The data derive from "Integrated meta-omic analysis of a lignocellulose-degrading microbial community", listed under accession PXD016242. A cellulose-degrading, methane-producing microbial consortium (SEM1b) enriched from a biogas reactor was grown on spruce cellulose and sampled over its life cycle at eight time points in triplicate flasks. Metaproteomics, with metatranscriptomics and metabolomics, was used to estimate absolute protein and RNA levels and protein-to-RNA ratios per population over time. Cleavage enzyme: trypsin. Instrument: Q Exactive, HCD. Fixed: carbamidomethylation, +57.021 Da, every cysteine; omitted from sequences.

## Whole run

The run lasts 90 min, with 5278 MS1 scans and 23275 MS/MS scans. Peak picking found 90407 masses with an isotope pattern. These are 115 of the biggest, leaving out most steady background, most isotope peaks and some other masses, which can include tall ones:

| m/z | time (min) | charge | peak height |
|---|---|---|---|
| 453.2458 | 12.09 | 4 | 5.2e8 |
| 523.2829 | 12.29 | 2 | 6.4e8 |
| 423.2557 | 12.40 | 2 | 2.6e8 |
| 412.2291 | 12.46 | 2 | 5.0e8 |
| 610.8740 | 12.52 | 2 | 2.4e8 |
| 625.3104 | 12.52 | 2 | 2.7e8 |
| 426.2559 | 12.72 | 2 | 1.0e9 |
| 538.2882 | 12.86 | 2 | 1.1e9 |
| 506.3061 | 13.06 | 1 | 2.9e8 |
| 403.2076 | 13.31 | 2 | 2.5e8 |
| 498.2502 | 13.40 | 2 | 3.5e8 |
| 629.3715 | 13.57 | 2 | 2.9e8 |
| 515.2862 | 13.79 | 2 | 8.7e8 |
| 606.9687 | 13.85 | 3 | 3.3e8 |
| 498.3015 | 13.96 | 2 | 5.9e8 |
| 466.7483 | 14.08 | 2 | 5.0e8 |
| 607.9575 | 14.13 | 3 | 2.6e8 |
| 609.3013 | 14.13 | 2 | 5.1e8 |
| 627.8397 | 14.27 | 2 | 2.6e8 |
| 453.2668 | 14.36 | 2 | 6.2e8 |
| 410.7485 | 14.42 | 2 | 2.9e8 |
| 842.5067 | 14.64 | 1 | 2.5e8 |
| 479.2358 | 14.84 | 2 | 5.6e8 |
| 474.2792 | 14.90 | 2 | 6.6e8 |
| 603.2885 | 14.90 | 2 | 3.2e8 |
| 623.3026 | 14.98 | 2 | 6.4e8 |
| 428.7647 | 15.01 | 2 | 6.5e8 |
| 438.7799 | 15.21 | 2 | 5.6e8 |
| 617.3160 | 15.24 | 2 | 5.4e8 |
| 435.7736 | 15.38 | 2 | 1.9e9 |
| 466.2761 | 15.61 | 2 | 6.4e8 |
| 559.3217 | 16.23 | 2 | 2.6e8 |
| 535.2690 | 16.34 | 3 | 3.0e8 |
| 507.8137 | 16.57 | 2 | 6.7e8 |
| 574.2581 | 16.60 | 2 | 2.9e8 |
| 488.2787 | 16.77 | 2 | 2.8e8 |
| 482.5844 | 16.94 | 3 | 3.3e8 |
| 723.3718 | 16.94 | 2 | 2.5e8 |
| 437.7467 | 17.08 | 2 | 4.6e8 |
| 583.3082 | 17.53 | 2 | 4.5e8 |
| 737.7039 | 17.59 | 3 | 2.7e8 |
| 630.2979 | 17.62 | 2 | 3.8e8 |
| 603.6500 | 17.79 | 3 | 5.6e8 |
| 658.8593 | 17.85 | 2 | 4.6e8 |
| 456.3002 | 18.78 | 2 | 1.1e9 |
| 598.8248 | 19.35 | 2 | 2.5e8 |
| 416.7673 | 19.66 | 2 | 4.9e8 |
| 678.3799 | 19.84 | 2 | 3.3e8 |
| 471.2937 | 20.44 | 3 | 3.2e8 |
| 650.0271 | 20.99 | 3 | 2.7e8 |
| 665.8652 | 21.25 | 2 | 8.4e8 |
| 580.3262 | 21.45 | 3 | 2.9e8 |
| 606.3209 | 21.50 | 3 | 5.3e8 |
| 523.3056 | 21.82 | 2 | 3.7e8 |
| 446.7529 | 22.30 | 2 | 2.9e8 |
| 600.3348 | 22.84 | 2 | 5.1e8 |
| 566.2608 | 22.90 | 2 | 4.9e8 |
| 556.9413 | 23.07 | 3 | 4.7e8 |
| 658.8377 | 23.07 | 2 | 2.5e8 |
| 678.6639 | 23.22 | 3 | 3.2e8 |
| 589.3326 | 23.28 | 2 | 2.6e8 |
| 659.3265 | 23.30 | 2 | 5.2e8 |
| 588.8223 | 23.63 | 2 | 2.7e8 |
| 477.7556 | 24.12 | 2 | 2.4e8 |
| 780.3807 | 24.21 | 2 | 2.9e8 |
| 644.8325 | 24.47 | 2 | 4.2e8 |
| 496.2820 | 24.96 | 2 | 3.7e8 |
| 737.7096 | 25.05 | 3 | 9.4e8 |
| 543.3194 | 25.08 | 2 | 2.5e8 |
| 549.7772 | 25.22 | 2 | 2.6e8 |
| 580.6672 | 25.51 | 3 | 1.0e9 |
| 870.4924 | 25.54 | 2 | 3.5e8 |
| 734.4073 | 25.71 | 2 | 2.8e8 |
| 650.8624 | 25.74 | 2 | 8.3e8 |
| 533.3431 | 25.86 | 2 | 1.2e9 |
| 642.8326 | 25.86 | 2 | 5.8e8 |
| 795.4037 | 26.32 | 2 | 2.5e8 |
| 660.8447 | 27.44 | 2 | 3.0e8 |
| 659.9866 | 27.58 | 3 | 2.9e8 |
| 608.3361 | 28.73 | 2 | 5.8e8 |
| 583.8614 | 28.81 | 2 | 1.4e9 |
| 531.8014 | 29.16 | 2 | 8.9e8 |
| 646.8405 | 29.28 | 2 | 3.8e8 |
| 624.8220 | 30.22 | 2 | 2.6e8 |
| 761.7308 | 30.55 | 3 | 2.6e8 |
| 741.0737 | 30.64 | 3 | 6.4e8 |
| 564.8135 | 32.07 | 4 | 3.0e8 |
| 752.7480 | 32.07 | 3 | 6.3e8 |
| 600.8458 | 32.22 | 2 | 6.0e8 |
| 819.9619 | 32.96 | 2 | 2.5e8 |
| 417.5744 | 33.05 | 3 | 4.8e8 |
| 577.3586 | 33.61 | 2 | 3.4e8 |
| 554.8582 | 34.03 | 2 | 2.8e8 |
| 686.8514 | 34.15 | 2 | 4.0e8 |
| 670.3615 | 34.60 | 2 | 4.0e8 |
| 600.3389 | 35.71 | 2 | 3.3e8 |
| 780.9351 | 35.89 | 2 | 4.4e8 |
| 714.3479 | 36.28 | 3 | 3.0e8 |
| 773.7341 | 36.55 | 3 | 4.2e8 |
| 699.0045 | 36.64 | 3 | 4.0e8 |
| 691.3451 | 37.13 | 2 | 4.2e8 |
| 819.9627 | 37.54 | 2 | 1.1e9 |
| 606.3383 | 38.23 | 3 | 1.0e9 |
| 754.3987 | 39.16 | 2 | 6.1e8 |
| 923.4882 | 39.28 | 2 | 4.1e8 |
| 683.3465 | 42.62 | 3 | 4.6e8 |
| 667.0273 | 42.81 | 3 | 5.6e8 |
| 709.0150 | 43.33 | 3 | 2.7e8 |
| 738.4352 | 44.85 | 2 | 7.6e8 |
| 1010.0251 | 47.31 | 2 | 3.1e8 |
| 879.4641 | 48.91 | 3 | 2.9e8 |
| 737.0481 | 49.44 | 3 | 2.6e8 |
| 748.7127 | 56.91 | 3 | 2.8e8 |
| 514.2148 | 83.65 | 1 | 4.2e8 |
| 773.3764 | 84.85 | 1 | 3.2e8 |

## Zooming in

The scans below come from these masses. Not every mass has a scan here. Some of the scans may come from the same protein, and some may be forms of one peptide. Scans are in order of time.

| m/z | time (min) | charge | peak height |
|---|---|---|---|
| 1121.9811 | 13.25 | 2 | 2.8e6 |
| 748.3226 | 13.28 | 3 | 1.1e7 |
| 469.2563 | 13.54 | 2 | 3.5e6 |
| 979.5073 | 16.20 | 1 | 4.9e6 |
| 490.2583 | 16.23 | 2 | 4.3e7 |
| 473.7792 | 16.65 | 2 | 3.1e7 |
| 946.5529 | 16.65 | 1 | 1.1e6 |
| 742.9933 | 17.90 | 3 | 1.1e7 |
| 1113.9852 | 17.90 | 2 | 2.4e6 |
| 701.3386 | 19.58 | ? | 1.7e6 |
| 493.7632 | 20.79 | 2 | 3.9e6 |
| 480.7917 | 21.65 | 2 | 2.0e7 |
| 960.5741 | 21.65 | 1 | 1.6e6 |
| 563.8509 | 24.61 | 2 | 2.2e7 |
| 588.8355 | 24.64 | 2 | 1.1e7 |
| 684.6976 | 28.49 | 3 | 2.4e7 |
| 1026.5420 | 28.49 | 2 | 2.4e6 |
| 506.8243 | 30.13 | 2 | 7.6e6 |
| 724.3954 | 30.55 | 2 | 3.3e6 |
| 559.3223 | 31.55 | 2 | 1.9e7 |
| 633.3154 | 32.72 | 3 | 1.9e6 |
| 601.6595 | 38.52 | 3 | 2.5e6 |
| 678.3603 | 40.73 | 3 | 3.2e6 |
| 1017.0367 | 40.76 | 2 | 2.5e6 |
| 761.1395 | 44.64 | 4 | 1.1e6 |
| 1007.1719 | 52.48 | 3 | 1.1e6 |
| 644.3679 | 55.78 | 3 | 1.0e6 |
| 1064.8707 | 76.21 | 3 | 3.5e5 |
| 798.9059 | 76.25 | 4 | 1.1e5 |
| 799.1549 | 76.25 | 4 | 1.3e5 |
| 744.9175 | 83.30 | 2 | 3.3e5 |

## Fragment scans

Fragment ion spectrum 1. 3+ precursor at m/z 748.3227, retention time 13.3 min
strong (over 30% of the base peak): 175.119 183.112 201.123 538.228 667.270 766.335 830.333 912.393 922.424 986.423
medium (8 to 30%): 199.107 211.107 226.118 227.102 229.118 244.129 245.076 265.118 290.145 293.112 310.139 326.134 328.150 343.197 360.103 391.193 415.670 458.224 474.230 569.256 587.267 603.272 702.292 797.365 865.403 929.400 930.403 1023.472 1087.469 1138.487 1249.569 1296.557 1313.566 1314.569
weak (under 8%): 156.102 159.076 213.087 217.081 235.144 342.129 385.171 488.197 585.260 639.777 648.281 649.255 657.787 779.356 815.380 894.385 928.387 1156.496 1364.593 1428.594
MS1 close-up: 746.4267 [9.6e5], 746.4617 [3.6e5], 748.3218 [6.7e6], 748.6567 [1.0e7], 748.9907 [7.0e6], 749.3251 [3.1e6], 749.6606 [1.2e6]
Peaks accounted for: 175.119 = y_1; 290.145 = y_2; 391.193 = y_3; 538.228 = y_4; 667.270 = y_5; 830.333 = y_6; 415.670 = y_6²⁺; 929.400 = y_7; 986.423 = y_8; 1087.469 = y_9; 1313.566 = y_11; 1428.594 = y_12; 229.118 = b_2; 815.380 = b_7; 930.403 = b_8; 1156.496 = b_10; 1314.569 = b_12; 657.787 = b_12²⁺; 474.230 = y_4-CH4SO; 603.272 = y_5-CH4SO; 649.255 = y_5-H2O; 766.335 = y_6-CH4SO; 865.403 = y_7-CH4SO; 922.424 = y_8-CH4SO; 1023.472 = y_9-CH4SO; 1249.569 = y_11-CH4SO; 648.281 = y_11-H2O²⁺; 1364.593 = y_12-CH4SO; 211.107 = b_2-H2O; 326.134 = b_3-H2O; 797.365 = b_7-H2O; 912.393 = b_8-H2O; 1138.487 = b_10-H2O; 1296.557 = b_12-H2O; 201.123 = a_2; 159.076 = internal TG; 199.107 = internal PE-CO; 213.087 = internal DP; 217.081 = internal TD; 227.102 = internal PE; 244.129 = internal DK; 245.076 = internal DE; 265.118 = internal YE-CO; 293.112 = internal YE; 310.139 = internal PET-H2O; 328.150 = internal PET; 342.129 = internal DPE; 343.197 = internal DKV; 360.103 = internal DED; 385.171 = internal PETG; 458.224 = internal DKVD; 488.197 = internal DEDK
Interpretation: EVDEDKVDPETGVYEM[+15.9949]TDR (0.90)
Source protein: Protein translocase subunit SecD (secD, A3DDV9, Acetivibrio thermocellus)

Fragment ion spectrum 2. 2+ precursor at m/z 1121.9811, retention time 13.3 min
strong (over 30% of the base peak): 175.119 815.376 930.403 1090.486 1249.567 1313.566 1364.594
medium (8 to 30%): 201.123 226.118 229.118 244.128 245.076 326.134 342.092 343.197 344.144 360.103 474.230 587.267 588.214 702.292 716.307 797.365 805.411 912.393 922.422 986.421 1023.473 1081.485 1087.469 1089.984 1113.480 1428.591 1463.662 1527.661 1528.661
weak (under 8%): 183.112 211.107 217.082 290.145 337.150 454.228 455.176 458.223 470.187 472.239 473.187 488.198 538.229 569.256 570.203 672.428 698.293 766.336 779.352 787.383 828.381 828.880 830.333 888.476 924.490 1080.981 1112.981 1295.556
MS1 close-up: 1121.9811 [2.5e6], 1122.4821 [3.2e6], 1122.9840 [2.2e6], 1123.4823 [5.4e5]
The same neutral mass as scan 1, at another charge and at about the same time. Recurring here: scan 1's y_1, y_2, y_4, y_6, y_8, y_9, y_11 and y_12.
Peaks accounted for: 175.119 = y_1; 290.145 = y_2; 538.229 = y_4; 830.333 = y_6; 986.421 = y_8; 1087.469 = y_9; 1313.566 = y_11; 1428.591 = y_12; 1527.661 = y_13; 828.381 = y_14²⁺; 229.118 = b_2; 344.144 = b_3; 473.187 = b_4; 588.214 = b_5; 716.307 = b_6; 815.376 = b_7; 930.403 = b_8; 474.230 = y_4-CH4SO; 766.336 = y_6-CH4SO; 922.422 = y_8-CH4SO; 1023.473 = y_9-CH4SO; 1249.567 = y_11-CH4SO; 1295.556 = y_11-H2O; 1364.594 = y_12-CH4SO; 1463.662 = y_13-CH4SO; 211.107 = b_2-H2O; 326.134 = b_3-H2O; 455.176 = b_4-H2O; 570.203 = b_5-H2O; 698.293 = b_6-H2O; 797.365 = b_7-H2O; 912.393 = b_8-H2O; 201.123 = a_2; 787.383 = a_7; 1089.984 = precursor-CH4SO²⁺; 1112.981 = precursor-H2O²⁺; 1113.480 = precursor-NH3²⁺; 217.082 = internal TD; 244.128 = internal DK; 245.076 = internal DE; 342.092 = internal DED-H2O; 343.197 = internal DKV; 360.103 = internal DED; 458.223 = internal DKVD; 472.239 = internal EDKV; 488.198 = internal DEDK; 828.880 = y_14²⁺ isotope; 1090.486 = precursor-CH4SO²⁺ isotope; 1528.661 = y_13 isotope
Interpretation: EVDEDKVDPETGVYEM[+15.9949]TDR (0.99)
Source protein: Protein translocase subunit SecD (secD, A3DDV9, Acetivibrio thermocellus)

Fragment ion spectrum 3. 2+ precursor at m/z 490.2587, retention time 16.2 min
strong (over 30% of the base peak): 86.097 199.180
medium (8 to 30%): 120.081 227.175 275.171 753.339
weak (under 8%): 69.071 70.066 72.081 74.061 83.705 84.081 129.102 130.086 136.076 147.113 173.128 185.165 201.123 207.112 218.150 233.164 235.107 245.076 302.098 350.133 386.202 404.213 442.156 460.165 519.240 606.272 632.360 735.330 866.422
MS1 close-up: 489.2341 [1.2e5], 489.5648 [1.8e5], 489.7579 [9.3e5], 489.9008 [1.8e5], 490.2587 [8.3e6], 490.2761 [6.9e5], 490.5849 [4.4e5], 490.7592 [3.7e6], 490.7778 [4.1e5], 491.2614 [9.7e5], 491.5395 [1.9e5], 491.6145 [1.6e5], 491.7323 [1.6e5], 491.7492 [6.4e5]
Peaks accounted for: 147.113 = y_1; 218.150 = y_2; 275.171 = y_3; 404.213 = y_4; 519.240 = y_5; 606.272 = y_6; 753.339 = y_7; 866.422 = y_8; 227.175 = b_2; 129.102 = y_1-H2O; 130.086 = y_1-NH3; 201.123 = y_2-NH3; 386.202 = y_4-H2O; 735.330 = y_7-H2O; 199.180 = a_2; 207.112 = internal FS-CO; 235.107 = internal FS; 245.076 = internal DE; 302.098 = internal DEG; 350.133 = internal FSD; 84.081 = immonium K-NH3; 86.097 = immonium L/I; 120.081 = immonium F
Interpretation: LIFSDEGAK (0.99)
Source protein: Protein translocase subunit SecD (secD, A3DDV9, Acetivibrio thermocellus)

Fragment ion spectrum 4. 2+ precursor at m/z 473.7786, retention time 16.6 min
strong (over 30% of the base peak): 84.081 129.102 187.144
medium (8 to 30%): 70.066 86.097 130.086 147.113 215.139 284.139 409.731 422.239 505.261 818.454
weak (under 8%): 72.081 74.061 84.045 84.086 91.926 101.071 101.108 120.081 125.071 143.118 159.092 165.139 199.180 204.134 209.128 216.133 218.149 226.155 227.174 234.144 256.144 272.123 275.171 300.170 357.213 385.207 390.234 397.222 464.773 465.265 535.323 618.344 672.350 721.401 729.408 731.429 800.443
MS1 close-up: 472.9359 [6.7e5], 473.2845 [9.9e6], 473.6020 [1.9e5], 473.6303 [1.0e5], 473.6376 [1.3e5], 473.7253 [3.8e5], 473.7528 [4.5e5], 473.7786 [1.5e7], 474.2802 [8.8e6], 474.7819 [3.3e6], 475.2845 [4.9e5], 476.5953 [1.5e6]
Peaks accounted for: 147.113 = y_1; 218.149 = y_2; 275.171 = y_3; 422.239 = y_4; 535.323 = y_5; 721.401 = y_6; 818.454 = y_7; 409.731 = y_7²⁺; 226.155 = b_2; 729.408 = b_6; 800.443 = b_7; 129.102 = y_1-H2O; 130.086 = y_1-NH3; 209.128 = b_2-NH3; 101.108 = a_1; 464.773 = precursor-H2O²⁺; 465.265 = precursor-NH3²⁺; 397.222 = internal PWL; 672.350 = internal PWLFGA; 70.066 = immonium P; 84.081 = immonium K-NH3; 86.097 = immonium L/I; 120.081 = immonium F; 159.092 = immonium W
Interpretation: KPWLFGAK (0.99)
Source protein: Protein translocase subunit SecD (secD, A3DDV9, Acetivibrio thermocellus)

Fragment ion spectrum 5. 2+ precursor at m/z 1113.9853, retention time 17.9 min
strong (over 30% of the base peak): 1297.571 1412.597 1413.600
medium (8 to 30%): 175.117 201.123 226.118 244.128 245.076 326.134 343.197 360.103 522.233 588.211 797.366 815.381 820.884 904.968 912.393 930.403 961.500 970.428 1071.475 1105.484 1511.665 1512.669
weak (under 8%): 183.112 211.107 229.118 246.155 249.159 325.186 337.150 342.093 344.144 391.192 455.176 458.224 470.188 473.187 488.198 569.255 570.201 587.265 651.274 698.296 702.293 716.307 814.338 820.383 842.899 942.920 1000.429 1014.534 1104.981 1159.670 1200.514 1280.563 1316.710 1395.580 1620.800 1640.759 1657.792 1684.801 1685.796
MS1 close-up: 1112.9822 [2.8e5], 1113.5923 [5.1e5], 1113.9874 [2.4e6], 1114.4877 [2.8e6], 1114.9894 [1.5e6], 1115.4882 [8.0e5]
Against scan 1, this peptide measures about 15.99 Da lighter. Recurring here: scan 1's b_2, b_7, b_8, y_1 and y_3. Moved by the same mass: that scan's y_4 to 522.233, y_5 to 651.274, y_6 to 814.338, y_8 to 970.428, y_9 to 1071.475.
Peaks accounted for: 175.117 = y_1; 391.192 = y_3; 522.233 = y_4; 651.274 = y_5; 814.338 = y_6; 970.428 = y_8; 1071.475 = y_9; 1200.514 = y_10; 1297.571 = y_11; 1412.597 = y_12; 1511.665 = y_13; 820.383 = y_14²⁺; 229.118 = b_2; 344.144 = b_3; 473.187 = b_4; 588.211 = b_5; 716.307 = b_6; 815.381 = b_7; 930.403 = b_8; 1395.580 = y_12-NH3; 211.107 = b_2-H2O; 326.134 = b_3-H2O; 455.176 = b_4-H2O; 570.201 = b_5-H2O; 698.296 = b_6-H2O; 797.366 = b_7-H2O; 912.393 = b_8-H2O; 201.123 = a_2; 1104.981 = precursor-H2O²⁺; 244.128 = internal DK; 245.076 = internal DE; 342.093 = internal DED-H2O; 343.197 = internal DKV; 360.103 = internal DED; 458.224 = internal DKVD; 488.198 = internal DEDK; 820.884 = y_14²⁺ isotope; 1413.600 = y_12 isotope; 1512.669 = y_13 isotope
Interpretation: EVDEDKVDPETGVYEMTDR (0.99)
Source protein: Protein translocase subunit SecD (secD, A3DDV9, Acetivibrio thermocellus)

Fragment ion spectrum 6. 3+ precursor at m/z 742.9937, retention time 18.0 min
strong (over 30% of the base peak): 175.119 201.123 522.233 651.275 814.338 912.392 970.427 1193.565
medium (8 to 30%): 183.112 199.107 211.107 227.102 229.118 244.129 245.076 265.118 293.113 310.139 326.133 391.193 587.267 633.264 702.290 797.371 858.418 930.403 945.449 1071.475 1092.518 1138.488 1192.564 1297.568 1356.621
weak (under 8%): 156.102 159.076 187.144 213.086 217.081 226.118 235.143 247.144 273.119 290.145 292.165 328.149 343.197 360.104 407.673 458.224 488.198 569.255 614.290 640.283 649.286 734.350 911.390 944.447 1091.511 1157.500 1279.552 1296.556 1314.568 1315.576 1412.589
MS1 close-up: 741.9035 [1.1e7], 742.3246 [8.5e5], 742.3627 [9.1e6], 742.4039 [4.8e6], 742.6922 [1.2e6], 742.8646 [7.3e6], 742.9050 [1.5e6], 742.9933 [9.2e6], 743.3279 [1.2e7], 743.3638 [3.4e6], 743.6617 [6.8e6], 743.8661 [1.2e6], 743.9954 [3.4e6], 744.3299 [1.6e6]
The same neutral mass as scan 5, in a different charge state and at about the same time. The peaks in common include that scan's y_3, y_4, y_5, y_6, y_8, y_9, y_11 and y_12.
Peaks accounted for: 175.119 = y_1; 290.145 = y_2; 391.193 = y_3; 522.233 = y_4; 651.275 = y_5; 814.338 = y_6; 407.673 = y_6²⁺; 970.427 = y_8; 1071.475 = y_9; 1297.568 = y_11; 649.286 = y_11²⁺; 1412.589 = y_12; 229.118 = b_2; 930.403 = b_8; 1314.568 = b_12; 273.119 = y_2-NH3; 633.264 = y_5-H2O; 1279.552 = y_11-H2O; 640.283 = y_11-H2O²⁺; 211.107 = b_2-H2O; 326.133 = b_3-H2O; 797.371 = b_7-H2O; 912.392 = b_8-H2O; 1138.488 = b_10-H2O; 1296.556 = b_12-H2O; 201.123 = a_2; 159.076 = internal TG; 199.107 = internal PE-CO; 213.086 = internal DP; 217.081 = internal TD; 227.102 = internal PE; 244.129 = internal DK; 245.076 = internal DE; 265.118 = internal YE-CO; 293.113 = internal YE; 310.139 = internal PET-H2O; 328.149 = internal PET; 343.197 = internal DKV; 360.104 = internal DED; 458.224 = internal DKVD; 488.198 = internal DEDK; 1315.576 = b_12 isotope
Interpretation: EVDEDKVDPETGVYEMTDR (0.99)
Source protein: Protein translocase subunit SecD (secD, A3DDV9, Acetivibrio thermocellus)

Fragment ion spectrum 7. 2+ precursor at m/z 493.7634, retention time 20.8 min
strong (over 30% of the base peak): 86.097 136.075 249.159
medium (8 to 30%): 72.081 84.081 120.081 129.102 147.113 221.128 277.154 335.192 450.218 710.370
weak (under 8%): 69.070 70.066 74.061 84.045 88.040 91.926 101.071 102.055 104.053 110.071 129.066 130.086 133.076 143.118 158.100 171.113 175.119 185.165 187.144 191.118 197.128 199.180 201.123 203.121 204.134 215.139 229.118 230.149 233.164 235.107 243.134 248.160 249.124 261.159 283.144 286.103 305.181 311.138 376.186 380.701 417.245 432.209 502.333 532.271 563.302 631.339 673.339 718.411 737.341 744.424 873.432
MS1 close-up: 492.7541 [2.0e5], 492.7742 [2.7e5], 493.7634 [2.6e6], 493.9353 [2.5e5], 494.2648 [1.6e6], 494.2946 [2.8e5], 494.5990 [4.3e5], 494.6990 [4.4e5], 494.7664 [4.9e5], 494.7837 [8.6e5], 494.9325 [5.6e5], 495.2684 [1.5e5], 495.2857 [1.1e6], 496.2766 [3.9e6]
Peaks accounted for: 147.113 = y_1; 248.160 = y_2; 335.192 = y_3; 450.218 = y_4; 563.302 = y_5; 710.370 = y_6; 873.432 = y_7; 277.154 = b_2; 129.102 = y_1-H2O; 130.086 = y_1-NH3; 230.149 = y_2-H2O; 432.209 = y_4-H2O; 249.159 = a_2; 201.123 = internal ID-CO; 229.118 = internal ID; 233.164 = internal FI-CO; 261.159 = internal FI; 283.144 = internal YF-CO; 311.138 = internal YF; 376.186 = internal FID; 74.061 = immonium T; 84.081 = immonium K-NH3; 86.097 = immonium L/I; 88.040 = immonium D; 120.081 = immonium F; 136.075 = immonium Y
Interpretation: LYFIDSTK (0.98)
Source protein: PAS/PAC sensor protein (Cthe_2166, A3DHD9, Acetivibrio thermocellus)

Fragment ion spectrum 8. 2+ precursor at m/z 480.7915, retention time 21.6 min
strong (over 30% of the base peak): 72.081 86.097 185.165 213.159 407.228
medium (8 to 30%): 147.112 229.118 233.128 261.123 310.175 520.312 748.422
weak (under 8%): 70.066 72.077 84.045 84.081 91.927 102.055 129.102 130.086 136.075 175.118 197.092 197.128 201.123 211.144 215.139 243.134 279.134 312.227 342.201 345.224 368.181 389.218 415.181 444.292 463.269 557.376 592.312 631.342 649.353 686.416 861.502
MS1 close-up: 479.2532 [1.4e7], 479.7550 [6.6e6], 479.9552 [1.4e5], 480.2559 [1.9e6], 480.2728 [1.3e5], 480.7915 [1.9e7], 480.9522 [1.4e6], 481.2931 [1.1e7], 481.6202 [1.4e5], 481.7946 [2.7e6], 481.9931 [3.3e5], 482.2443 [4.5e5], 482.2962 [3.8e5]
Peaks accounted for: 147.112 = y_1; 310.175 = y_2; 407.228 = y_3; 520.312 = y_4; 649.353 = y_5; 748.422 = y_6; 861.502 = y_7; 213.159 = b_2; 312.227 = b_3; 129.102 = y_1-H2O; 130.086 = y_1-NH3; 389.218 = y_3-H2O; 631.342 = y_5-H2O; 185.165 = a_2; 201.123 = internal VE-CO; 211.144 = internal IP; 215.139 = internal EI-CO; 229.118 = internal VE; 233.128 = internal PY-CO; 243.134 = internal EI; 261.123 = internal PY; 342.201 = internal LVE; 70.066 = immonium P; 72.081 = immonium V; 84.045 = immonium E-H2O; 84.081 = immonium K-NH3; 86.097 = immonium L/I; 102.055 = immonium E; 136.075 = immonium Y
Interpretation: VLVEIPYK (0.99)
Source protein: Protein translocase subunit SecD (secD, A3DDV9, Acetivibrio thermocellus)
Probable second peptide in the scan: LKVGEEVEIVGLR/3 at m/z 480.95, with 175.118 = y_1; 345.224 = y_3; 444.292 = y_4; 557.376 = y_5; 686.416 = y_6

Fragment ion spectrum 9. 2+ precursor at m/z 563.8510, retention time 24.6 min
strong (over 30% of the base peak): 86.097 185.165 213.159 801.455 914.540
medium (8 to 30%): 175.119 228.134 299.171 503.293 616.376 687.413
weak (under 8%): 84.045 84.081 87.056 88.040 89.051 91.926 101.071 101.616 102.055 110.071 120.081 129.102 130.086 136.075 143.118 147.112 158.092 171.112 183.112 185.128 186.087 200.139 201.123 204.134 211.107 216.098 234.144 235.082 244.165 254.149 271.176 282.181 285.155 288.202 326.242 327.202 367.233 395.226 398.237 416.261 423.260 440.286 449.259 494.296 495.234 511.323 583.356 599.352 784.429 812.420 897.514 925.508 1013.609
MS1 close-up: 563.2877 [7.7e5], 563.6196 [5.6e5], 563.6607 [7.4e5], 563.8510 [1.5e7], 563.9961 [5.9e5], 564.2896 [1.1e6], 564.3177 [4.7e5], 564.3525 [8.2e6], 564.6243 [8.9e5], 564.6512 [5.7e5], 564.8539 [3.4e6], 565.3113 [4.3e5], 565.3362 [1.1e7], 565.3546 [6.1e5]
Peaks accounted for: 175.119 = y_1; 288.202 = y_2; 416.261 = y_3; 503.293 = y_4; 616.376 = y_5; 687.413 = y_6; 801.455 = y_7; 914.540 = y_8; 1013.609 = y_9; 213.159 = b_2; 326.242 = b_3; 440.286 = b_4; 511.323 = b_5; 158.092 = y_1-NH3; 271.176 = y_2-NH3; 599.352 = y_5-NH3; 784.429 = y_7-NH3; 897.514 = y_8-NH3; 449.259 = y_8-NH3²⁺; 423.260 = b_4-NH3; 494.296 = b_5-NH3; 185.165 = a_2; 183.112 = internal LS-H2O; 185.128 = internal AL; 186.087 = internal NA; 200.139 = internal LN-CO; 201.123 = internal LS; 216.098 = internal SQ; 228.134 = internal LN; 299.171 = internal LNA; 327.202 = internal VLN; 398.237 = internal VLNA; 84.045 = immonium Q-NH3; 86.097 = immonium L/I; 87.056 = immonium N; 101.071 = immonium Q
Interpretation: IVLNALSQIR (0.99)
Source protein: Protein translocase subunit SecD (secD, A3DDV9, Acetivibrio thermocellus)

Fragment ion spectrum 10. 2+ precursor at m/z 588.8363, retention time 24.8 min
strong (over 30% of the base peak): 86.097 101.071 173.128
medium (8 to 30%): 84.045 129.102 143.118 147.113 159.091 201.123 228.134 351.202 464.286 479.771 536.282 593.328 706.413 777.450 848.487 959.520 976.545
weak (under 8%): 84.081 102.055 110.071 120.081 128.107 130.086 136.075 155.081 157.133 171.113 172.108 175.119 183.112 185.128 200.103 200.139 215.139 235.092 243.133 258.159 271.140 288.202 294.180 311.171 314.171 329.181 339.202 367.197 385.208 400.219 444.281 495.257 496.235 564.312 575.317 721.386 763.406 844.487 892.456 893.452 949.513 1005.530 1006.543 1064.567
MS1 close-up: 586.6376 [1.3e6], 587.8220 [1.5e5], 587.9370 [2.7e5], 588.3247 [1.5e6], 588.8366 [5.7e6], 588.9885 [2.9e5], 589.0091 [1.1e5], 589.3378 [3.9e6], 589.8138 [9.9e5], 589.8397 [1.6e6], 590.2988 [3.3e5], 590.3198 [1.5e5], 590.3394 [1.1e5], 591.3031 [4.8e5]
Peaks accounted for: 147.113 = y_1; 294.180 = y_2; 351.202 = y_3; 464.286 = y_4; 593.328 = y_5; 706.413 = y_6; 777.450 = y_7; 848.487 = y_8; 976.545 = y_9; 201.123 = b_2; 329.181 = b_3; 400.219 = b_4; 129.102 = y_1-H2O; 130.086 = y_1-NH3; 575.317 = y_5-H2O; 959.520 = y_9-NH3; 479.771 = y_9-H2O²⁺; 183.112 = b_2-H2O; 311.171 = b_3-H2O; 173.128 = a_2; 143.118 = internal LG-CO; 157.133 = internal AI-CO; 171.113 = internal LG; 172.108 = internal QA-CO; 185.128 = internal AI; 200.103 = internal QA; 200.139 = internal VQ-CO; 215.139 = internal IE-CO; 228.134 = internal VQ; 243.133 = internal IE; 271.140 = internal QAA; 314.171 = internal AIE; 385.208 = internal AAIE; 84.045 = immonium E-H2O; 84.081 = immonium K-NH3; 86.097 = immonium L/I; 101.071 = immonium Q; 102.055 = immonium E; 120.081 = immonium F
Interpretation: TVQAAIELGFK (0.99)
Source protein: Protein translocase subunit SecD (secD, A3DDV9, Acetivibrio thermocellus)

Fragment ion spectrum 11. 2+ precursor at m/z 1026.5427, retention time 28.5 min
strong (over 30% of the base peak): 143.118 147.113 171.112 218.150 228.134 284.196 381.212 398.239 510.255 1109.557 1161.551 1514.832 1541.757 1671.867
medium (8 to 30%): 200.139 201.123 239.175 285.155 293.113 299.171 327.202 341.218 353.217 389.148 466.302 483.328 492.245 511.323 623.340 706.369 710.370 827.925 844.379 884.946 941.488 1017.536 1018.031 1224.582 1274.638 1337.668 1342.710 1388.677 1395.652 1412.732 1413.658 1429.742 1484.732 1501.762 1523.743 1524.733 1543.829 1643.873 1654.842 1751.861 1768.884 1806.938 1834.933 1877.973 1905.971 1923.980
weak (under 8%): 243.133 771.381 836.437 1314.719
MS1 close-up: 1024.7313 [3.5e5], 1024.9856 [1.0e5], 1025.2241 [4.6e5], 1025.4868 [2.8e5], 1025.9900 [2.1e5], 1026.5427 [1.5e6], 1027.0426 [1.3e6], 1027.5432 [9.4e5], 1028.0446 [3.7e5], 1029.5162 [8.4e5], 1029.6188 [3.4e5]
Peaks accounted for: 147.113 = y_1; 218.150 = y_2; 381.212 = y_3; 510.255 = y_4; 623.340 = y_5; 710.370 = y_6; 1109.557 = y_9; 1224.582 = y_10; 1337.668 = y_11; 1484.732 = y_12; 1541.757 = y_13; 771.381 = y_13²⁺; 1654.842 = y_14; 827.925 = y_14²⁺; 1768.884 = y_15; 884.946 = y_15²⁺; 941.488 = y_16²⁺; 171.112 = b_2; 284.196 = b_3; 398.239 = b_4; 511.323 = b_5; 1342.710 = b_12; 1429.742 = b_13; 1671.867 = b_15; 836.437 = b_15²⁺; 1834.933 = b_16; 1905.971 = b_17; 200.139 = y_2-H2O; 201.123 = y_2-NH3; 492.245 = y_4-H2O; 1523.743 = y_13-H2O; 1524.733 = y_13-NH3; 1751.861 = y_15-NH3; 706.369 = b_13-H2O²⁺; 143.118 = a_2; 483.328 = a_5; 1314.719 = a_12; 1643.873 = a_15; 1806.938 = a_16; 1877.973 = a_17; 1017.536 = precursor-H2O²⁺; 1018.031 = precursor-NH3²⁺; 228.134 = internal IN; 243.133 = internal IE; 285.155 = internal NLG; 293.113 = internal EY; 327.202 = internal VIN; 341.218 = internal INL
Interpretation: AVINLGFIDRNESIEYAK (0.99)
Source protein: Protein translocase subunit SecD (secD, A3DDV9, Acetivibrio thermocellus)

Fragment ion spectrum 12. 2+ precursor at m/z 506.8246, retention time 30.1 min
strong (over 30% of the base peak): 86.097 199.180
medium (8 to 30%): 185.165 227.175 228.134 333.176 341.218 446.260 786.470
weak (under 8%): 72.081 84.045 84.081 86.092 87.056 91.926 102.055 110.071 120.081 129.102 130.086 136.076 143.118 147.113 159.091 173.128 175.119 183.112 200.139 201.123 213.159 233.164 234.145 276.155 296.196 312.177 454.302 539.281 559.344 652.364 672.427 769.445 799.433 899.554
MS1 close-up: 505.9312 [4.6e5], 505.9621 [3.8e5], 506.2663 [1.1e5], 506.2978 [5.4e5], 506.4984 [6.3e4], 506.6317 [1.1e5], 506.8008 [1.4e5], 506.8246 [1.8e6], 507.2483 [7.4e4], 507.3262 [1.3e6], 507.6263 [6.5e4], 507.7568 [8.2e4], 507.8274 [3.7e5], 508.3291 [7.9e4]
Peaks accounted for: 147.113 = y_1; 276.155 = y_2; 333.176 = y_3; 446.260 = y_4; 559.344 = y_5; 672.427 = y_6; 786.470 = y_7; 899.554 = y_8; 227.175 = b_2; 341.218 = b_3; 454.302 = b_4; 129.102 = y_1-H2O; 130.086 = y_1-NH3; 769.445 = y_7-NH3; 199.180 = a_2; 200.139 = internal LN-CO; 228.134 = internal LN; 84.045 = immonium E-H2O; 84.081 = immonium K-NH3; 86.097 = immonium L/I; 87.056 = immonium N; 102.055 = immonium E
Interpretation: LLNILLGEK (0.99)
Source protein: PAS/PAC sensor protein (Cthe_2166, A3DHD9, Acetivibrio thermocellus)

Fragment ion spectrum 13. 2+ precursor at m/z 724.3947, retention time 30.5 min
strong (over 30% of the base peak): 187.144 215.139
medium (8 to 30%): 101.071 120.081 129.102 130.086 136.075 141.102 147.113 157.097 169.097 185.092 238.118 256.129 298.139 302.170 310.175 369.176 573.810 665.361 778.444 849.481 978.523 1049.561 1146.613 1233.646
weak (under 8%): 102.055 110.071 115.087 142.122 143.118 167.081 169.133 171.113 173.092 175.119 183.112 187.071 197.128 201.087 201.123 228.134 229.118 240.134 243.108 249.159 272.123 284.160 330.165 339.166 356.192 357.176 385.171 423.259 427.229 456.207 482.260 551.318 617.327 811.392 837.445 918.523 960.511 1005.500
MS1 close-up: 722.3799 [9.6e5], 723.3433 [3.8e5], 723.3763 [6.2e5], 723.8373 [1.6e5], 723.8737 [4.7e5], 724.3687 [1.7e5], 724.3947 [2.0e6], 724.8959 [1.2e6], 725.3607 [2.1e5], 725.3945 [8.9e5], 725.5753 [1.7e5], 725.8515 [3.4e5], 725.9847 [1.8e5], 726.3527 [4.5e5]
Peaks accounted for: 147.113 = y_1; 310.175 = y_2; 423.259 = y_3; 551.318 = y_4; 665.361 = y_5; 778.444 = y_6; 849.481 = y_7; 978.523 = y_8; 1049.561 = y_9; 1146.613 = y_10; 573.810 = y_10²⁺; 1233.646 = y_11; 617.327 = y_11²⁺; 215.139 = b_2; 302.170 = b_3; 129.102 = y_1-H2O; 130.086 = y_1-NH3; 960.511 = y_8-H2O; 197.128 = b_2-H2O; 284.160 = b_3-H2O; 187.144 = a_2; 141.102 = internal PA-CO; 157.097 = internal SP-CO; 167.081 = internal SP-H2O; 169.097 = internal PA; 173.092 = internal AE-CO; 183.112 = internal LS-H2O; 185.092 = internal SP; 201.087 = internal AE; 201.123 = internal LS; 228.134 = internal LN; 238.118 = internal SPA-H2O; 243.108 = internal NQ; 256.129 = internal SPA; 272.123 = internal AEA; 298.139 = internal PAE; 356.192 = internal LNQ; 369.176 = internal PAEA; 385.171 = internal SPAE; 427.229 = internal ALNQ; 482.260 = internal PAEAL; 101.071 = immonium Q; 102.055 = immonium E; 136.075 = immonium Y
Interpretation: TLSPAEALNQLYK (0.99)
Source protein: PAS/PAC sensor protein (Cthe_2166, A3DHD9, Acetivibrio thermocellus)

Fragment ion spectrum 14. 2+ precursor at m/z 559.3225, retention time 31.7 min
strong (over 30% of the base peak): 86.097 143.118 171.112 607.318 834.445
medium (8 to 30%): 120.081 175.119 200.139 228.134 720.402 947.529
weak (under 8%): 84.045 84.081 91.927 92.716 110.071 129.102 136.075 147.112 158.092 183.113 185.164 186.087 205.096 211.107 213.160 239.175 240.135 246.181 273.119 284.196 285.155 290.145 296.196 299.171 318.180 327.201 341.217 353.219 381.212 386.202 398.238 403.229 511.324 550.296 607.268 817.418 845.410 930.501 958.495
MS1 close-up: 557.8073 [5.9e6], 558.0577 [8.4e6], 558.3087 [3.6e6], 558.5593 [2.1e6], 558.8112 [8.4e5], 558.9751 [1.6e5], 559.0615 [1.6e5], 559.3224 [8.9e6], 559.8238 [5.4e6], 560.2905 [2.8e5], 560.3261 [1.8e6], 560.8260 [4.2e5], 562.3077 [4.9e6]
Against scan 11, this peptide measures about 934.44 Da lighter. The peaks in common include scan 11's b_2, b_3, b_4 and b_5. Shifted by that mass: scan 11's y_9 to 175.119 (y_1 here), y_10 to 290.145 (y_2 here), y_11 to 403.229 (y_3 here), y_12 to 550.296 (y_4 here), y_13 to 607.318 (y_5 here).
Peaks accounted for: 175.119 = y_1; 290.145 = y_2; 403.229 = y_3; 550.296 = y_4; 607.318 = y_5; 720.402 = y_6; 834.445 = y_7; 947.529 = y_8; 171.112 = b_2; 284.196 = b_3; 398.238 = b_4; 511.324 = b_5; 158.092 = y_1-NH3; 273.119 = y_2-NH3; 386.202 = y_3-NH3; 817.418 = y_7-NH3; 930.501 = y_8-NH3; 381.212 = b_4-NH3; 143.118 = a_2; 185.164 = internal VI-CO; 200.139 = internal IN-CO; 205.096 = internal GF; 213.160 = internal VI; 228.134 = internal IN; 285.155 = internal NLG; 318.180 = internal LGF; 327.201 = internal VIN; 341.217 = internal INL; 86.097 = immonium L/I; 120.081 = immonium F
Interpretation: AVINLGFIDR (0.99)
Source protein: Protein translocase subunit SecD (secD, A3DDV9, Acetivibrio thermocellus)

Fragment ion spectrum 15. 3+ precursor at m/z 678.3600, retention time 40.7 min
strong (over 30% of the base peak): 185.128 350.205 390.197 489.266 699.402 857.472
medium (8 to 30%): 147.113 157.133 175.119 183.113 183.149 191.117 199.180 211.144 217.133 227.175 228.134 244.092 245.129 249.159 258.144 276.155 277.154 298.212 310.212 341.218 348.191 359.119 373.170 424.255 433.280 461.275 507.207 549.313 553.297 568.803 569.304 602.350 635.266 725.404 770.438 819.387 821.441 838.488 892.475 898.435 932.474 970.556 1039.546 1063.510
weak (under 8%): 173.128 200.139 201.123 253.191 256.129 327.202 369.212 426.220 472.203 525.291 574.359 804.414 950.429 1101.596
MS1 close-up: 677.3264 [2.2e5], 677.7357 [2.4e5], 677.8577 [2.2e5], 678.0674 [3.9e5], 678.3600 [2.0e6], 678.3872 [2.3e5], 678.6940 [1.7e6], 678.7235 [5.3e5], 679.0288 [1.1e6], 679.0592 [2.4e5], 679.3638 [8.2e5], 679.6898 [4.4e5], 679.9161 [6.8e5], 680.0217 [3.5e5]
Peaks accounted for: 147.113 = y_1; 276.155 = y_2; 390.197 = y_3; 489.266 = y_4; 602.350 = y_5; 699.402 = y_6; 350.205 = y_6²⁺; 770.438 = y_7; 857.472 = y_8; 970.556 = y_9; 1101.596 = y_10; 185.128 = b_2; 298.212 = b_3; 461.275 = b_4; 574.359 = b_5; 804.414 = b_7; 932.474 = b_8; 1063.510 = b_9; 258.144 = y_2-H2O; 373.170 = y_3-NH3; 157.133 = a_2; 433.280 = a_4; 173.128 = internal IS-CO; 183.113 = internal IS-H2O; 183.149 = internal PI-CO; 201.123 = internal IS; 211.144 = internal PI; 244.092 = internal DQ; 249.159 = internal IY-CO; 256.129 = internal SAP; 277.154 = internal IY; 310.212 = internal PIV; 327.202 = internal IVN; 348.191 = internal AIY; 359.119 = internal DDQ; 369.212 = internal ISAP; 424.255 = internal PIVN; 472.203 = internal LDDQ; 507.207 = internal YLDD; 553.297 = internal PIVNE
Interpretation: IAIYLDDQMISAPIVNEK (0.99)
Source protein: Protein translocase subunit SecD (secD, A3DDV9, Acetivibrio thermocellus)

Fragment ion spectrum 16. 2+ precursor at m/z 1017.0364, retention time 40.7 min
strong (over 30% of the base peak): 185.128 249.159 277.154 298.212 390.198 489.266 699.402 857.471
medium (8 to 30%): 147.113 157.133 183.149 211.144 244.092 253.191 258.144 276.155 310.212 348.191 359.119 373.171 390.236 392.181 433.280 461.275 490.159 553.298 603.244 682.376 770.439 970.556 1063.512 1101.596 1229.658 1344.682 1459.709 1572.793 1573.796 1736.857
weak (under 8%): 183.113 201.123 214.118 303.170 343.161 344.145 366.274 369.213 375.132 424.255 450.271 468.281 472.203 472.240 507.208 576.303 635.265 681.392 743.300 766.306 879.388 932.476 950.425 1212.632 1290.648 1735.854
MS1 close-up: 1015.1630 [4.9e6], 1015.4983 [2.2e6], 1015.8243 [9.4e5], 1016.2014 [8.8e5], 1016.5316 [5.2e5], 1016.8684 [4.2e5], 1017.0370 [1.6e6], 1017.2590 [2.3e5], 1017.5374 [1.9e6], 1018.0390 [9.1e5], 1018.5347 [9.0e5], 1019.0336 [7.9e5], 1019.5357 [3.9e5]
Same neutral mass as scan 15, in a different charge state and at about the same time. Recurring here: that scan's y_2, y_3, y_4, y_6, y_7, y_8, y_9 and y_10.
Peaks accounted for: 147.113 = y_1; 276.155 = y_2; 390.198 = y_3; 489.266 = y_4; 699.402 = y_6; 770.439 = y_7; 857.471 = y_8; 970.556 = y_9; 1101.596 = y_10; 1229.658 = y_11; 1344.682 = y_12; 1459.709 = y_13; 1572.793 = y_14; 1735.854 = y_15; 185.128 = b_2; 298.212 = b_3; 461.275 = b_4; 932.476 = b_8; 1063.512 = b_9; 258.144 = y_2-H2O; 373.171 = y_3-NH3; 472.240 = y_4-NH3; 681.392 = y_6-H2O; 682.376 = y_6-NH3; 1212.632 = y_11-NH3; 157.133 = a_2; 433.280 = a_4; 183.113 = internal IS-H2O; 183.149 = internal PI-CO; 201.123 = internal IS; 211.144 = internal PI; 214.118 = internal VN; 244.092 = internal DQ; 249.159 = internal IY-CO; 277.154 = internal IY; 310.212 = internal PIV; 343.161 = internal VNE; 344.145 = internal LDD; 348.191 = internal AIY; 359.119 = internal DDQ; 369.213 = internal ISAP; 375.132 = internal DQM; 390.236 = internal IYL; 392.181 = internal YLD; 424.255 = internal PIVN; 472.203 = internal LDDQ; 490.159 = internal DDQM; 507.208 = internal YLDD; 553.298 = internal PIVNE; 1573.796 = y_14 isotope; 1736.857 = y_15 isotope
Interpretation: IAIYLDDQMISAPIVNEK (0.99)
Source protein: Protein translocase subunit SecD (secD, A3DDV9, Acetivibrio thermocellus)

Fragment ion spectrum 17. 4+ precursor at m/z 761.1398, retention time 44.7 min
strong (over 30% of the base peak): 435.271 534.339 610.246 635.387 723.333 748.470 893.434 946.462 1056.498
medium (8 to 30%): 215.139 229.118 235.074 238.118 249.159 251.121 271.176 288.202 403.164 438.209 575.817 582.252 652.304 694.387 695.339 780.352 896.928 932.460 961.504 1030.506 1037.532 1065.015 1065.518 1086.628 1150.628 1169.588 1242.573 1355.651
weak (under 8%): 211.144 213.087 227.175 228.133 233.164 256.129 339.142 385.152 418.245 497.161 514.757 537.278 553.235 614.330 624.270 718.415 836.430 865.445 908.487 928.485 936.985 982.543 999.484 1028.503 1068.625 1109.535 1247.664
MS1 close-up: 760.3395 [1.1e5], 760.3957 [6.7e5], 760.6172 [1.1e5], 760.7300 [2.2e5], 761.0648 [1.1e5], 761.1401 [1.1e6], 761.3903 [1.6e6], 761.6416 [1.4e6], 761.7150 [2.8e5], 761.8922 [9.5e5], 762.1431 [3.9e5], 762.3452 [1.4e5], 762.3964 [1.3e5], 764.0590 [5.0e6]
Peaks accounted for: 288.202 = y_2; 435.271 = y_3; 534.339 = y_4; 635.387 = y_5; 748.470 = y_6; 982.543 = y_8; 1150.628 = y_10; 575.817 = y_10²⁺; 936.985 = y_18²⁺; 229.118 = b_2; 610.246 = b_5; 723.333 = b_6; 780.352 = b_7; 893.434 = b_8; 1056.498 = b_9; 1169.588 = b_10; 1355.651 = b_12; 896.928 = b_17²⁺; 946.462 = b_18²⁺; 1030.506 = b_20²⁺; 271.176 = y_2-NH3; 418.245 = y_3-NH3; 1086.628 = y_10-CH4SO; 1065.015 = b_21-H2O²⁺; 582.252 = a_5; 695.339 = a_6; 865.445 = a_8; 1028.503 = a_9; 215.139 = internal LT; 235.074 = internal SM[+15.9949]; 238.118 = internal PAS-H2O; 256.129 = internal PAS; 339.142 = internal SGHG; 403.164 = internal PASM[+15.9949]; 497.161 = internal DDEH; 1065.518 = b_21-H2O²⁺ isotope
Interpretation: IDDEHIGIYIADVSGHGVPASM[+15.9949]LTVFLR (0.99)
Source protein: PAS/PAC sensor protein (Cthe_2166, A3DHD9, Acetivibrio thermocellus)

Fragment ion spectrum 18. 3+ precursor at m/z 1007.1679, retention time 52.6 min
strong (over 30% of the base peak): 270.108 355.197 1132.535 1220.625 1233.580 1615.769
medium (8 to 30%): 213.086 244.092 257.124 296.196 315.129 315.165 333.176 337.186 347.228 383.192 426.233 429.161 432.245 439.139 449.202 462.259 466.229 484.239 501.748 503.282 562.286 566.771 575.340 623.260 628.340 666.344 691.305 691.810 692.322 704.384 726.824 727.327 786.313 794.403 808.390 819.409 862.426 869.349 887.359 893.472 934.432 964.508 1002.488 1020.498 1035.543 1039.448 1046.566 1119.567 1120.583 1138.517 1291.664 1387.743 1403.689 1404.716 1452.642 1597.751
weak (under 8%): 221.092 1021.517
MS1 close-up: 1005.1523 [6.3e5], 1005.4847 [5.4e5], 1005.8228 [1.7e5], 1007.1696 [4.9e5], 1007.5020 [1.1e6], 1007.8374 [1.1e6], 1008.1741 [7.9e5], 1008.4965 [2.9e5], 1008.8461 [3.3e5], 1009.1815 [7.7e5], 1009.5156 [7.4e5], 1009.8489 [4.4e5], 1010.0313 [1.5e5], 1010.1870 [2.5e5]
Peaks accounted for: 347.228 = y_3; 462.259 = y_4; 575.340 = y_5; 704.384 = y_6; 819.409 = y_7; 934.432 = y_8; 1132.535 = y_10; 566.771 = y_10²⁺; 1233.580 = y_11; 1403.689 = y_13; 1615.769 = y_15; 808.390 = y_15²⁺; 221.092 = b_2; 449.202 = b_4; 562.286 = b_5; 862.426 = b_9; 1020.498 = b_11; 1119.567 = b_12; 1597.751 = y_15-H2O; 1002.488 = b_11-H2O; 213.086 = internal PD; 270.108 = internal PDG; 315.165 = internal ISGG; 383.192 = internal PDGI; 429.161 = internal PTDD; 484.239 = internal PDGIT
Interpretation: YGIDISGGVSAVLTAPDGITPTDDELDTVK (0.99)
Source protein: Protein translocase subunit SecD (secD, A3DDV9, Acetivibrio thermocellus)

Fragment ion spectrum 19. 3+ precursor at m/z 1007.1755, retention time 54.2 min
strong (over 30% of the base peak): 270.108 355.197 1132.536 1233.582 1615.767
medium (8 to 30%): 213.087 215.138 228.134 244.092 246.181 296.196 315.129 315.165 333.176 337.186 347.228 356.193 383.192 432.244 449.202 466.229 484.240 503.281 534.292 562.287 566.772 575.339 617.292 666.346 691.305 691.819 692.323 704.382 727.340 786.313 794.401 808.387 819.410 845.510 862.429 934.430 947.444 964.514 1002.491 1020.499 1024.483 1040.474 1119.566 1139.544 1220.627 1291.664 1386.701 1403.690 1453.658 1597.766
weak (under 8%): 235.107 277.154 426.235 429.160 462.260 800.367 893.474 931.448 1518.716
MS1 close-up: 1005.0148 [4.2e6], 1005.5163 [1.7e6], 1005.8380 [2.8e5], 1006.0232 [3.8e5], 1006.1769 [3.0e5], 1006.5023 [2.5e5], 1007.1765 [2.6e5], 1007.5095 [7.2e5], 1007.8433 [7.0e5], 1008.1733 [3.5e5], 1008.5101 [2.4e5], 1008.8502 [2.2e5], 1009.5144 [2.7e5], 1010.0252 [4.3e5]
The same precursor as scan 18, but 2 min later. The peaks in common include that scan's y_7, y_8, y_10, y_10²⁺, y_11, y_13, y_15 and y_15²⁺.
Peaks accounted for: 246.181 = y_2; 347.228 = y_3; 462.260 = y_4; 575.339 = y_5; 704.382 = y_6; 819.410 = y_7; 934.430 = y_8; 1132.536 = y_10; 566.772 = y_10²⁺; 1233.582 = y_11; 617.292 = y_11²⁺; 1403.690 = y_13; 1518.716 = y_14; 1615.767 = y_15; 808.387 = y_15²⁺; 449.202 = b_4; 562.287 = b_5; 862.429 = b_9; 1020.499 = b_11; 1119.566 = b_12; 1597.766 = y_15-H2O; 931.448 = b_10-H2O; 1002.491 = b_11-H2O; 534.292 = a_5; 213.087 = internal PD; 215.138 = internal LT; 270.108 = internal PDG; 315.165 = internal ISGG; 383.192 = internal PDGI; 429.160 = internal PTDD; 484.240 = internal PDGIT
Interpretation: YGIDISGGVSAVLTAPDGITPTDDELDTVK (0.99)
Source protein: Protein translocase subunit SecD (secD, A3DDV9, Acetivibrio thermocellus)

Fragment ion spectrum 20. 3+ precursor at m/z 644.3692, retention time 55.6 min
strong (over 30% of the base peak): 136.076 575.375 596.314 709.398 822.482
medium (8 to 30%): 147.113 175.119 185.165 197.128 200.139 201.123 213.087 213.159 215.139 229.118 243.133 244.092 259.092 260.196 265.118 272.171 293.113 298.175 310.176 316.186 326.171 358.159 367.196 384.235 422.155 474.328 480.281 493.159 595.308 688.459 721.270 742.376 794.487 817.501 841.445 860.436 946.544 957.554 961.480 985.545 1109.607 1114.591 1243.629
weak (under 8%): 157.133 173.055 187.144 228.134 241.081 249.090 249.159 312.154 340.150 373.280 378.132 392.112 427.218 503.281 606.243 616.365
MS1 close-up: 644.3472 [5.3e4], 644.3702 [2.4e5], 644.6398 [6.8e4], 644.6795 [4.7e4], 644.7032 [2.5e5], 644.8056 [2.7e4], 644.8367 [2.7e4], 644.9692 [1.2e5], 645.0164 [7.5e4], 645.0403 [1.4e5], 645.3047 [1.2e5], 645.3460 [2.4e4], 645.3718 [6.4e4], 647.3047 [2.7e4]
Peaks accounted for: 147.113 = y_1; 260.196 = y_2; 373.280 = y_3; 187.144 = y_3²⁺; 474.328 = y_4; 575.375 = y_5; 688.459 = y_6; 817.501 = y_7; 946.544 = y_8; 1109.607 = y_9; 228.134 = b_2; 384.235 = b_3; 596.314 = b_5; 709.398 = b_6; 822.482 = b_7; 985.545 = b_8; 1114.591 = b_9; 1243.629 = b_10; 200.139 = a_2; 794.487 = a_7; 957.554 = a_8; 197.128 = internal IT-H2O; 201.123 = internal DI-CO; 213.087 = internal PD; 215.139 = internal IT; 229.118 = internal DI; 241.081 = internal EE-H2O; 243.133 = internal EI; 259.092 = internal EE; 265.118 = internal YE-CO; 293.113 = internal YE; 298.175 = internal ITT-H2O; 316.186 = internal ITT; 326.171 = internal PDI; 422.155 = internal YEE; 136.076 = immonium Y
Interpretation: NLRPDILYEEITTLLK (0.99)
Source protein: UDP-N-acetylglucosamine--N-acetylmuramyl-(pentapeptide) pyrophosphoryl-undecaprenol N-acetylglucosamine transferase (murG, A3DE27, Acetivibrio thermocellus)

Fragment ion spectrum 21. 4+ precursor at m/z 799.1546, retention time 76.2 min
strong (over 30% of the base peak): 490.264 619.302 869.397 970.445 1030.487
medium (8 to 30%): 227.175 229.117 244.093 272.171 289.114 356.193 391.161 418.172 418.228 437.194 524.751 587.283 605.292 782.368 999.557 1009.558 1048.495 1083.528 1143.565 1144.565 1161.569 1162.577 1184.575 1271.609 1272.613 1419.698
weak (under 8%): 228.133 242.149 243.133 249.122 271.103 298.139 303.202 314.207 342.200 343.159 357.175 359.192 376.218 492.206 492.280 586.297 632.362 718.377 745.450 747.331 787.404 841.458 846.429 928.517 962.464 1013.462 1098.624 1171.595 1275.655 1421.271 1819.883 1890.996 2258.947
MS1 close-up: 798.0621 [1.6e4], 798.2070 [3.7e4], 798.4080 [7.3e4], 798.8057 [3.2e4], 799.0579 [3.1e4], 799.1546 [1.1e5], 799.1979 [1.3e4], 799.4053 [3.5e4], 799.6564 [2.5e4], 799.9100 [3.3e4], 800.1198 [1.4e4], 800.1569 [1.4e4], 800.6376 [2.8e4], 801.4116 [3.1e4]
Peaks accounted for: 376.218 = y_3; 619.302 = y_5; 782.368 = y_6; 869.397 = y_7; 970.445 = y_8; 1083.528 = y_9; 1184.575 = y_10; 1271.609 = y_11; 490.264 = b_4; 605.292 = b_5; 718.377 = b_6; 846.429 = b_7; 1048.495 = b_9; 1161.569 = b_10; 359.192 = y_3-NH3; 587.283 = b_5-H2O; 1030.487 = b_9-H2O; 1143.565 = b_10-H2O; 227.175 = internal LI; 229.117 = internal DI; 242.149 = internal IQ; 244.093 = internal QD; 249.122 = internal TF; 271.103 = internal SNS-H2O; 289.114 = internal SNS; 314.207 = internal SLI; 357.175 = internal QDI; 391.161 = internal FQD; 492.206 = internal TFQD; 1144.565 = b_10-H2O isotope; 1162.577 = b_10 isotope; 1272.613 = y_11 isotope
Interpretation: ITFQDIQDSLILVSNSFSTITSYENQTK picked at isotope +1 (0.95)
Source protein: DNA topoisomerase (ATP-hydrolyzing) (Cthe_0305, A3DC64, Acetivibrio thermocellus)

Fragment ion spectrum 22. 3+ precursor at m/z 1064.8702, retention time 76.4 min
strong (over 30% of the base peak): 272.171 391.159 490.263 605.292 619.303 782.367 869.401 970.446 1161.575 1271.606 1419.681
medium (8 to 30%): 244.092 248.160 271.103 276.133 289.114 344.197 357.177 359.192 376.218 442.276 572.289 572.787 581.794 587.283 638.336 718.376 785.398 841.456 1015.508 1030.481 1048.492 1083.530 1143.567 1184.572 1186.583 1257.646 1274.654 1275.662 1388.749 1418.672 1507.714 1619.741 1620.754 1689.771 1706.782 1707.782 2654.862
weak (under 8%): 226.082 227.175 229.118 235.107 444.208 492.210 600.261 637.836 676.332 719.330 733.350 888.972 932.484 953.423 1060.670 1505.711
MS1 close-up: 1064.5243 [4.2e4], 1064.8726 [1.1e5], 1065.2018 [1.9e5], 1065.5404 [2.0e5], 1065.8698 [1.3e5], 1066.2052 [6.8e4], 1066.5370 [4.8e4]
Peaks accounted for: 248.160 = y_2; 376.218 = y_3; 619.303 = y_5; 782.367 = y_6; 869.401 = y_7; 970.446 = y_8; 1083.530 = y_9; 1184.572 = y_10; 1271.606 = y_11; 1418.672 = y_12; 1505.711 = y_13; 1619.741 = y_14; 1706.782 = y_15; 490.263 = b_4; 605.292 = b_5; 718.376 = b_6; 1048.492 = b_9; 1161.575 = b_10; 1274.654 = b_11; 359.192 = y_3-NH3; 953.423 = y_8-NH3; 1689.771 = y_15-NH3; 344.197 = b_3-H2O; 587.283 = b_5-H2O; 1030.481 = b_9-H2O; 1143.567 = b_10-H2O; 227.175 = internal LI; 229.118 = internal DI; 235.107 = internal SF; 244.092 = internal QD; 271.103 = internal SNS-H2O; 276.133 = internal FQ; 289.114 = internal SNS; 357.177 = internal QDI; 391.159 = internal FQD; 444.208 = internal IQDS; 492.210 = internal TFQD; 1275.662 = b_11 isotope; 1707.782 = y_15 isotope
Interpretation: ITFQDIQDSLILVSNSFSTITSYENQTK (0.99)
Source protein: DNA topoisomerase (ATP-hydrolyzing) (Cthe_0305, A3DC64, Acetivibrio thermocellus)

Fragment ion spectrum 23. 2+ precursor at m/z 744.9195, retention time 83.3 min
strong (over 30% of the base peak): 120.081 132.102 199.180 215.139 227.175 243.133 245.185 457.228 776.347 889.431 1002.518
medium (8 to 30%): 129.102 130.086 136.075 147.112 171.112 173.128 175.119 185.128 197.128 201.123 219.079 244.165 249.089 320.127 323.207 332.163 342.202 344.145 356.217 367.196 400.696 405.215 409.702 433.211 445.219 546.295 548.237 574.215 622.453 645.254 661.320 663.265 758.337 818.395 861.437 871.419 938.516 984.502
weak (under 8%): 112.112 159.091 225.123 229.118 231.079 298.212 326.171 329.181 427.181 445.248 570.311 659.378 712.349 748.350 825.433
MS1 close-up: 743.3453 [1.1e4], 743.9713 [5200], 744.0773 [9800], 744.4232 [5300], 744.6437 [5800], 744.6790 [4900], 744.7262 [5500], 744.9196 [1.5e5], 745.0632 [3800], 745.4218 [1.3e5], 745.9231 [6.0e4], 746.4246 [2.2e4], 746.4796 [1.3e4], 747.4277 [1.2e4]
Peaks accounted for: 132.102 = y_1; 245.185 = y_2; 227.175 = b_2; 342.202 = b_3; 457.228 = b_4; 570.311 = b_5; 818.395 = b_7; 889.431 = b_8; 1002.518 = b_9; 356.217 = y_3-H2O; 825.433 = b_8-CH4SO; 871.419 = b_8-H2O; 938.516 = b_9-CH4SO; 984.502 = b_9-H2O; 199.180 = a_2; 861.437 = a_8; 298.212 = internal ALL; 320.127 = internal TM[+15.9949]A; 332.163 = internal M[+15.9949]AL; 344.145 = internal IDD; 433.211 = internal ITM[+15.9949]A; 445.248 = internal M[+15.9949]ALL
Interpretation: IIDDITM[+15.9949]ALLEIL (0.90)
Source protein: PAS/PAC sensor protein (Cthe_2166, A3DHD9, Acetivibrio thermocellus)

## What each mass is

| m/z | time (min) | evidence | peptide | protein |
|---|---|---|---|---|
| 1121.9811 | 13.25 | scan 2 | EVDEDKVDPETGVYEM[+15.9949]TDR | secD |
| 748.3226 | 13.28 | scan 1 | EVDEDKVDPETGVYEM[+15.9949]TDR | secD |
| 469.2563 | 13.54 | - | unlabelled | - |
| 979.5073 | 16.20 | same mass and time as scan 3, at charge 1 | LIFSDEGAK | secD |
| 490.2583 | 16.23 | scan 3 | LIFSDEGAK | secD |
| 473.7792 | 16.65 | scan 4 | KPWLFGAK | secD |
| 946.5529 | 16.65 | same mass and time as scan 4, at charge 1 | KPWLFGAK | secD |
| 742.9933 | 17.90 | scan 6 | EVDEDKVDPETGVYEMTDR | secD |
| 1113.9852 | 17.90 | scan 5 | EVDEDKVDPETGVYEMTDR | secD |
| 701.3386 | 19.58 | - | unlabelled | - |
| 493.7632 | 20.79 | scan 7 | LYFIDSTK | PAS/PAC sensor protein (A3DHD9) |
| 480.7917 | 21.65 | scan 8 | VLVEIPYK | secD |
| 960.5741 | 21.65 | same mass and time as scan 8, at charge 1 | VLVEIPYK | secD |
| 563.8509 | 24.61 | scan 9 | IVLNALSQIR | secD |
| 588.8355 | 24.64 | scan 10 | TVQAAIELGFK | secD |
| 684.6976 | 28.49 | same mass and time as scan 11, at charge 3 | AVINLGFIDRNESIEYAK | secD |
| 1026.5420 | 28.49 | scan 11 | AVINLGFIDRNESIEYAK | secD |
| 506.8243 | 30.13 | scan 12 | LLNILLGEK | PAS/PAC sensor protein (A3DHD9) |
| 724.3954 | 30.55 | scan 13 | TLSPAEALNQLYK | PAS/PAC sensor protein (A3DHD9) |
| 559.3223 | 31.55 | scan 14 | AVINLGFIDR | secD |
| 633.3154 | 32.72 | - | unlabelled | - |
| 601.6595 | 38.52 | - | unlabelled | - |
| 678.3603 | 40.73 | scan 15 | IAIYLDDQMISAPIVNEK | secD |
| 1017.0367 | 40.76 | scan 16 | IAIYLDDQMISAPIVNEK | secD |
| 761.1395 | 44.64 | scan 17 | IDDEHIGIYIADVSGHGVPASM[+15.9949]LTVFLR | PAS/PAC sensor protein (A3DHD9) |
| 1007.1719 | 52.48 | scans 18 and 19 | YGIDISGGVSAVLTAPDGITPTDDELDTVK | secD |
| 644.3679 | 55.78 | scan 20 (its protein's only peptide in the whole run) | NLRPDILYEEITTLLK | murG (rests on one peptide) |
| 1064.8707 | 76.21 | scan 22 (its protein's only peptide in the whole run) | ITFQDIQDSLILVSNSFSTITSYENQTK | DNA topoisomerase (ATP-hydrolyzing) (A3DC64) (rests on one peptide) |
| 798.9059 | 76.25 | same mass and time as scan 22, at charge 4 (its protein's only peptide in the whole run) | ITFQDIQDSLILVSNSFSTITSYENQTK | DNA topoisomerase (ATP-hydrolyzing) (A3DC64) (rests on one peptide) |
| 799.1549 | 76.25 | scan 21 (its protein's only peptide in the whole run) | ITFQDIQDSLILVSNSFSTITSYENQTK picked at isotope +1 | DNA topoisomerase (ATP-hydrolyzing) (A3DC64) (rests on one peptide) |
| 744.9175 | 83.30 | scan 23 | IIDDITM[+15.9949]ALLEIL | PAS/PAC sensor protein (A3DHD9) |

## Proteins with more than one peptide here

- Scans 1, 2, 3, 4, 5, 6, 8, 9, 10, 11, 14, 15, 16, 18 and 19: 10 peptides of Protein translocase subunit SecD (secD, A3DDV9, Acetivibrio thermocellus). These scans cover residues 45-74, 100-107, 132-150, 176-184, 198-215, 222-239, 357-367, 419-428 and 432-439 of its 445 residues.
- Scans 7, 12, 13, 17 and 23: 5 peptides of PAS/PAC sensor protein (Cthe_2166, A3DHD9, Acetivibrio thermocellus). These scans cover residues 8-15, 183-210, 217-229, 332-340 and 366-378 of its 378 residues.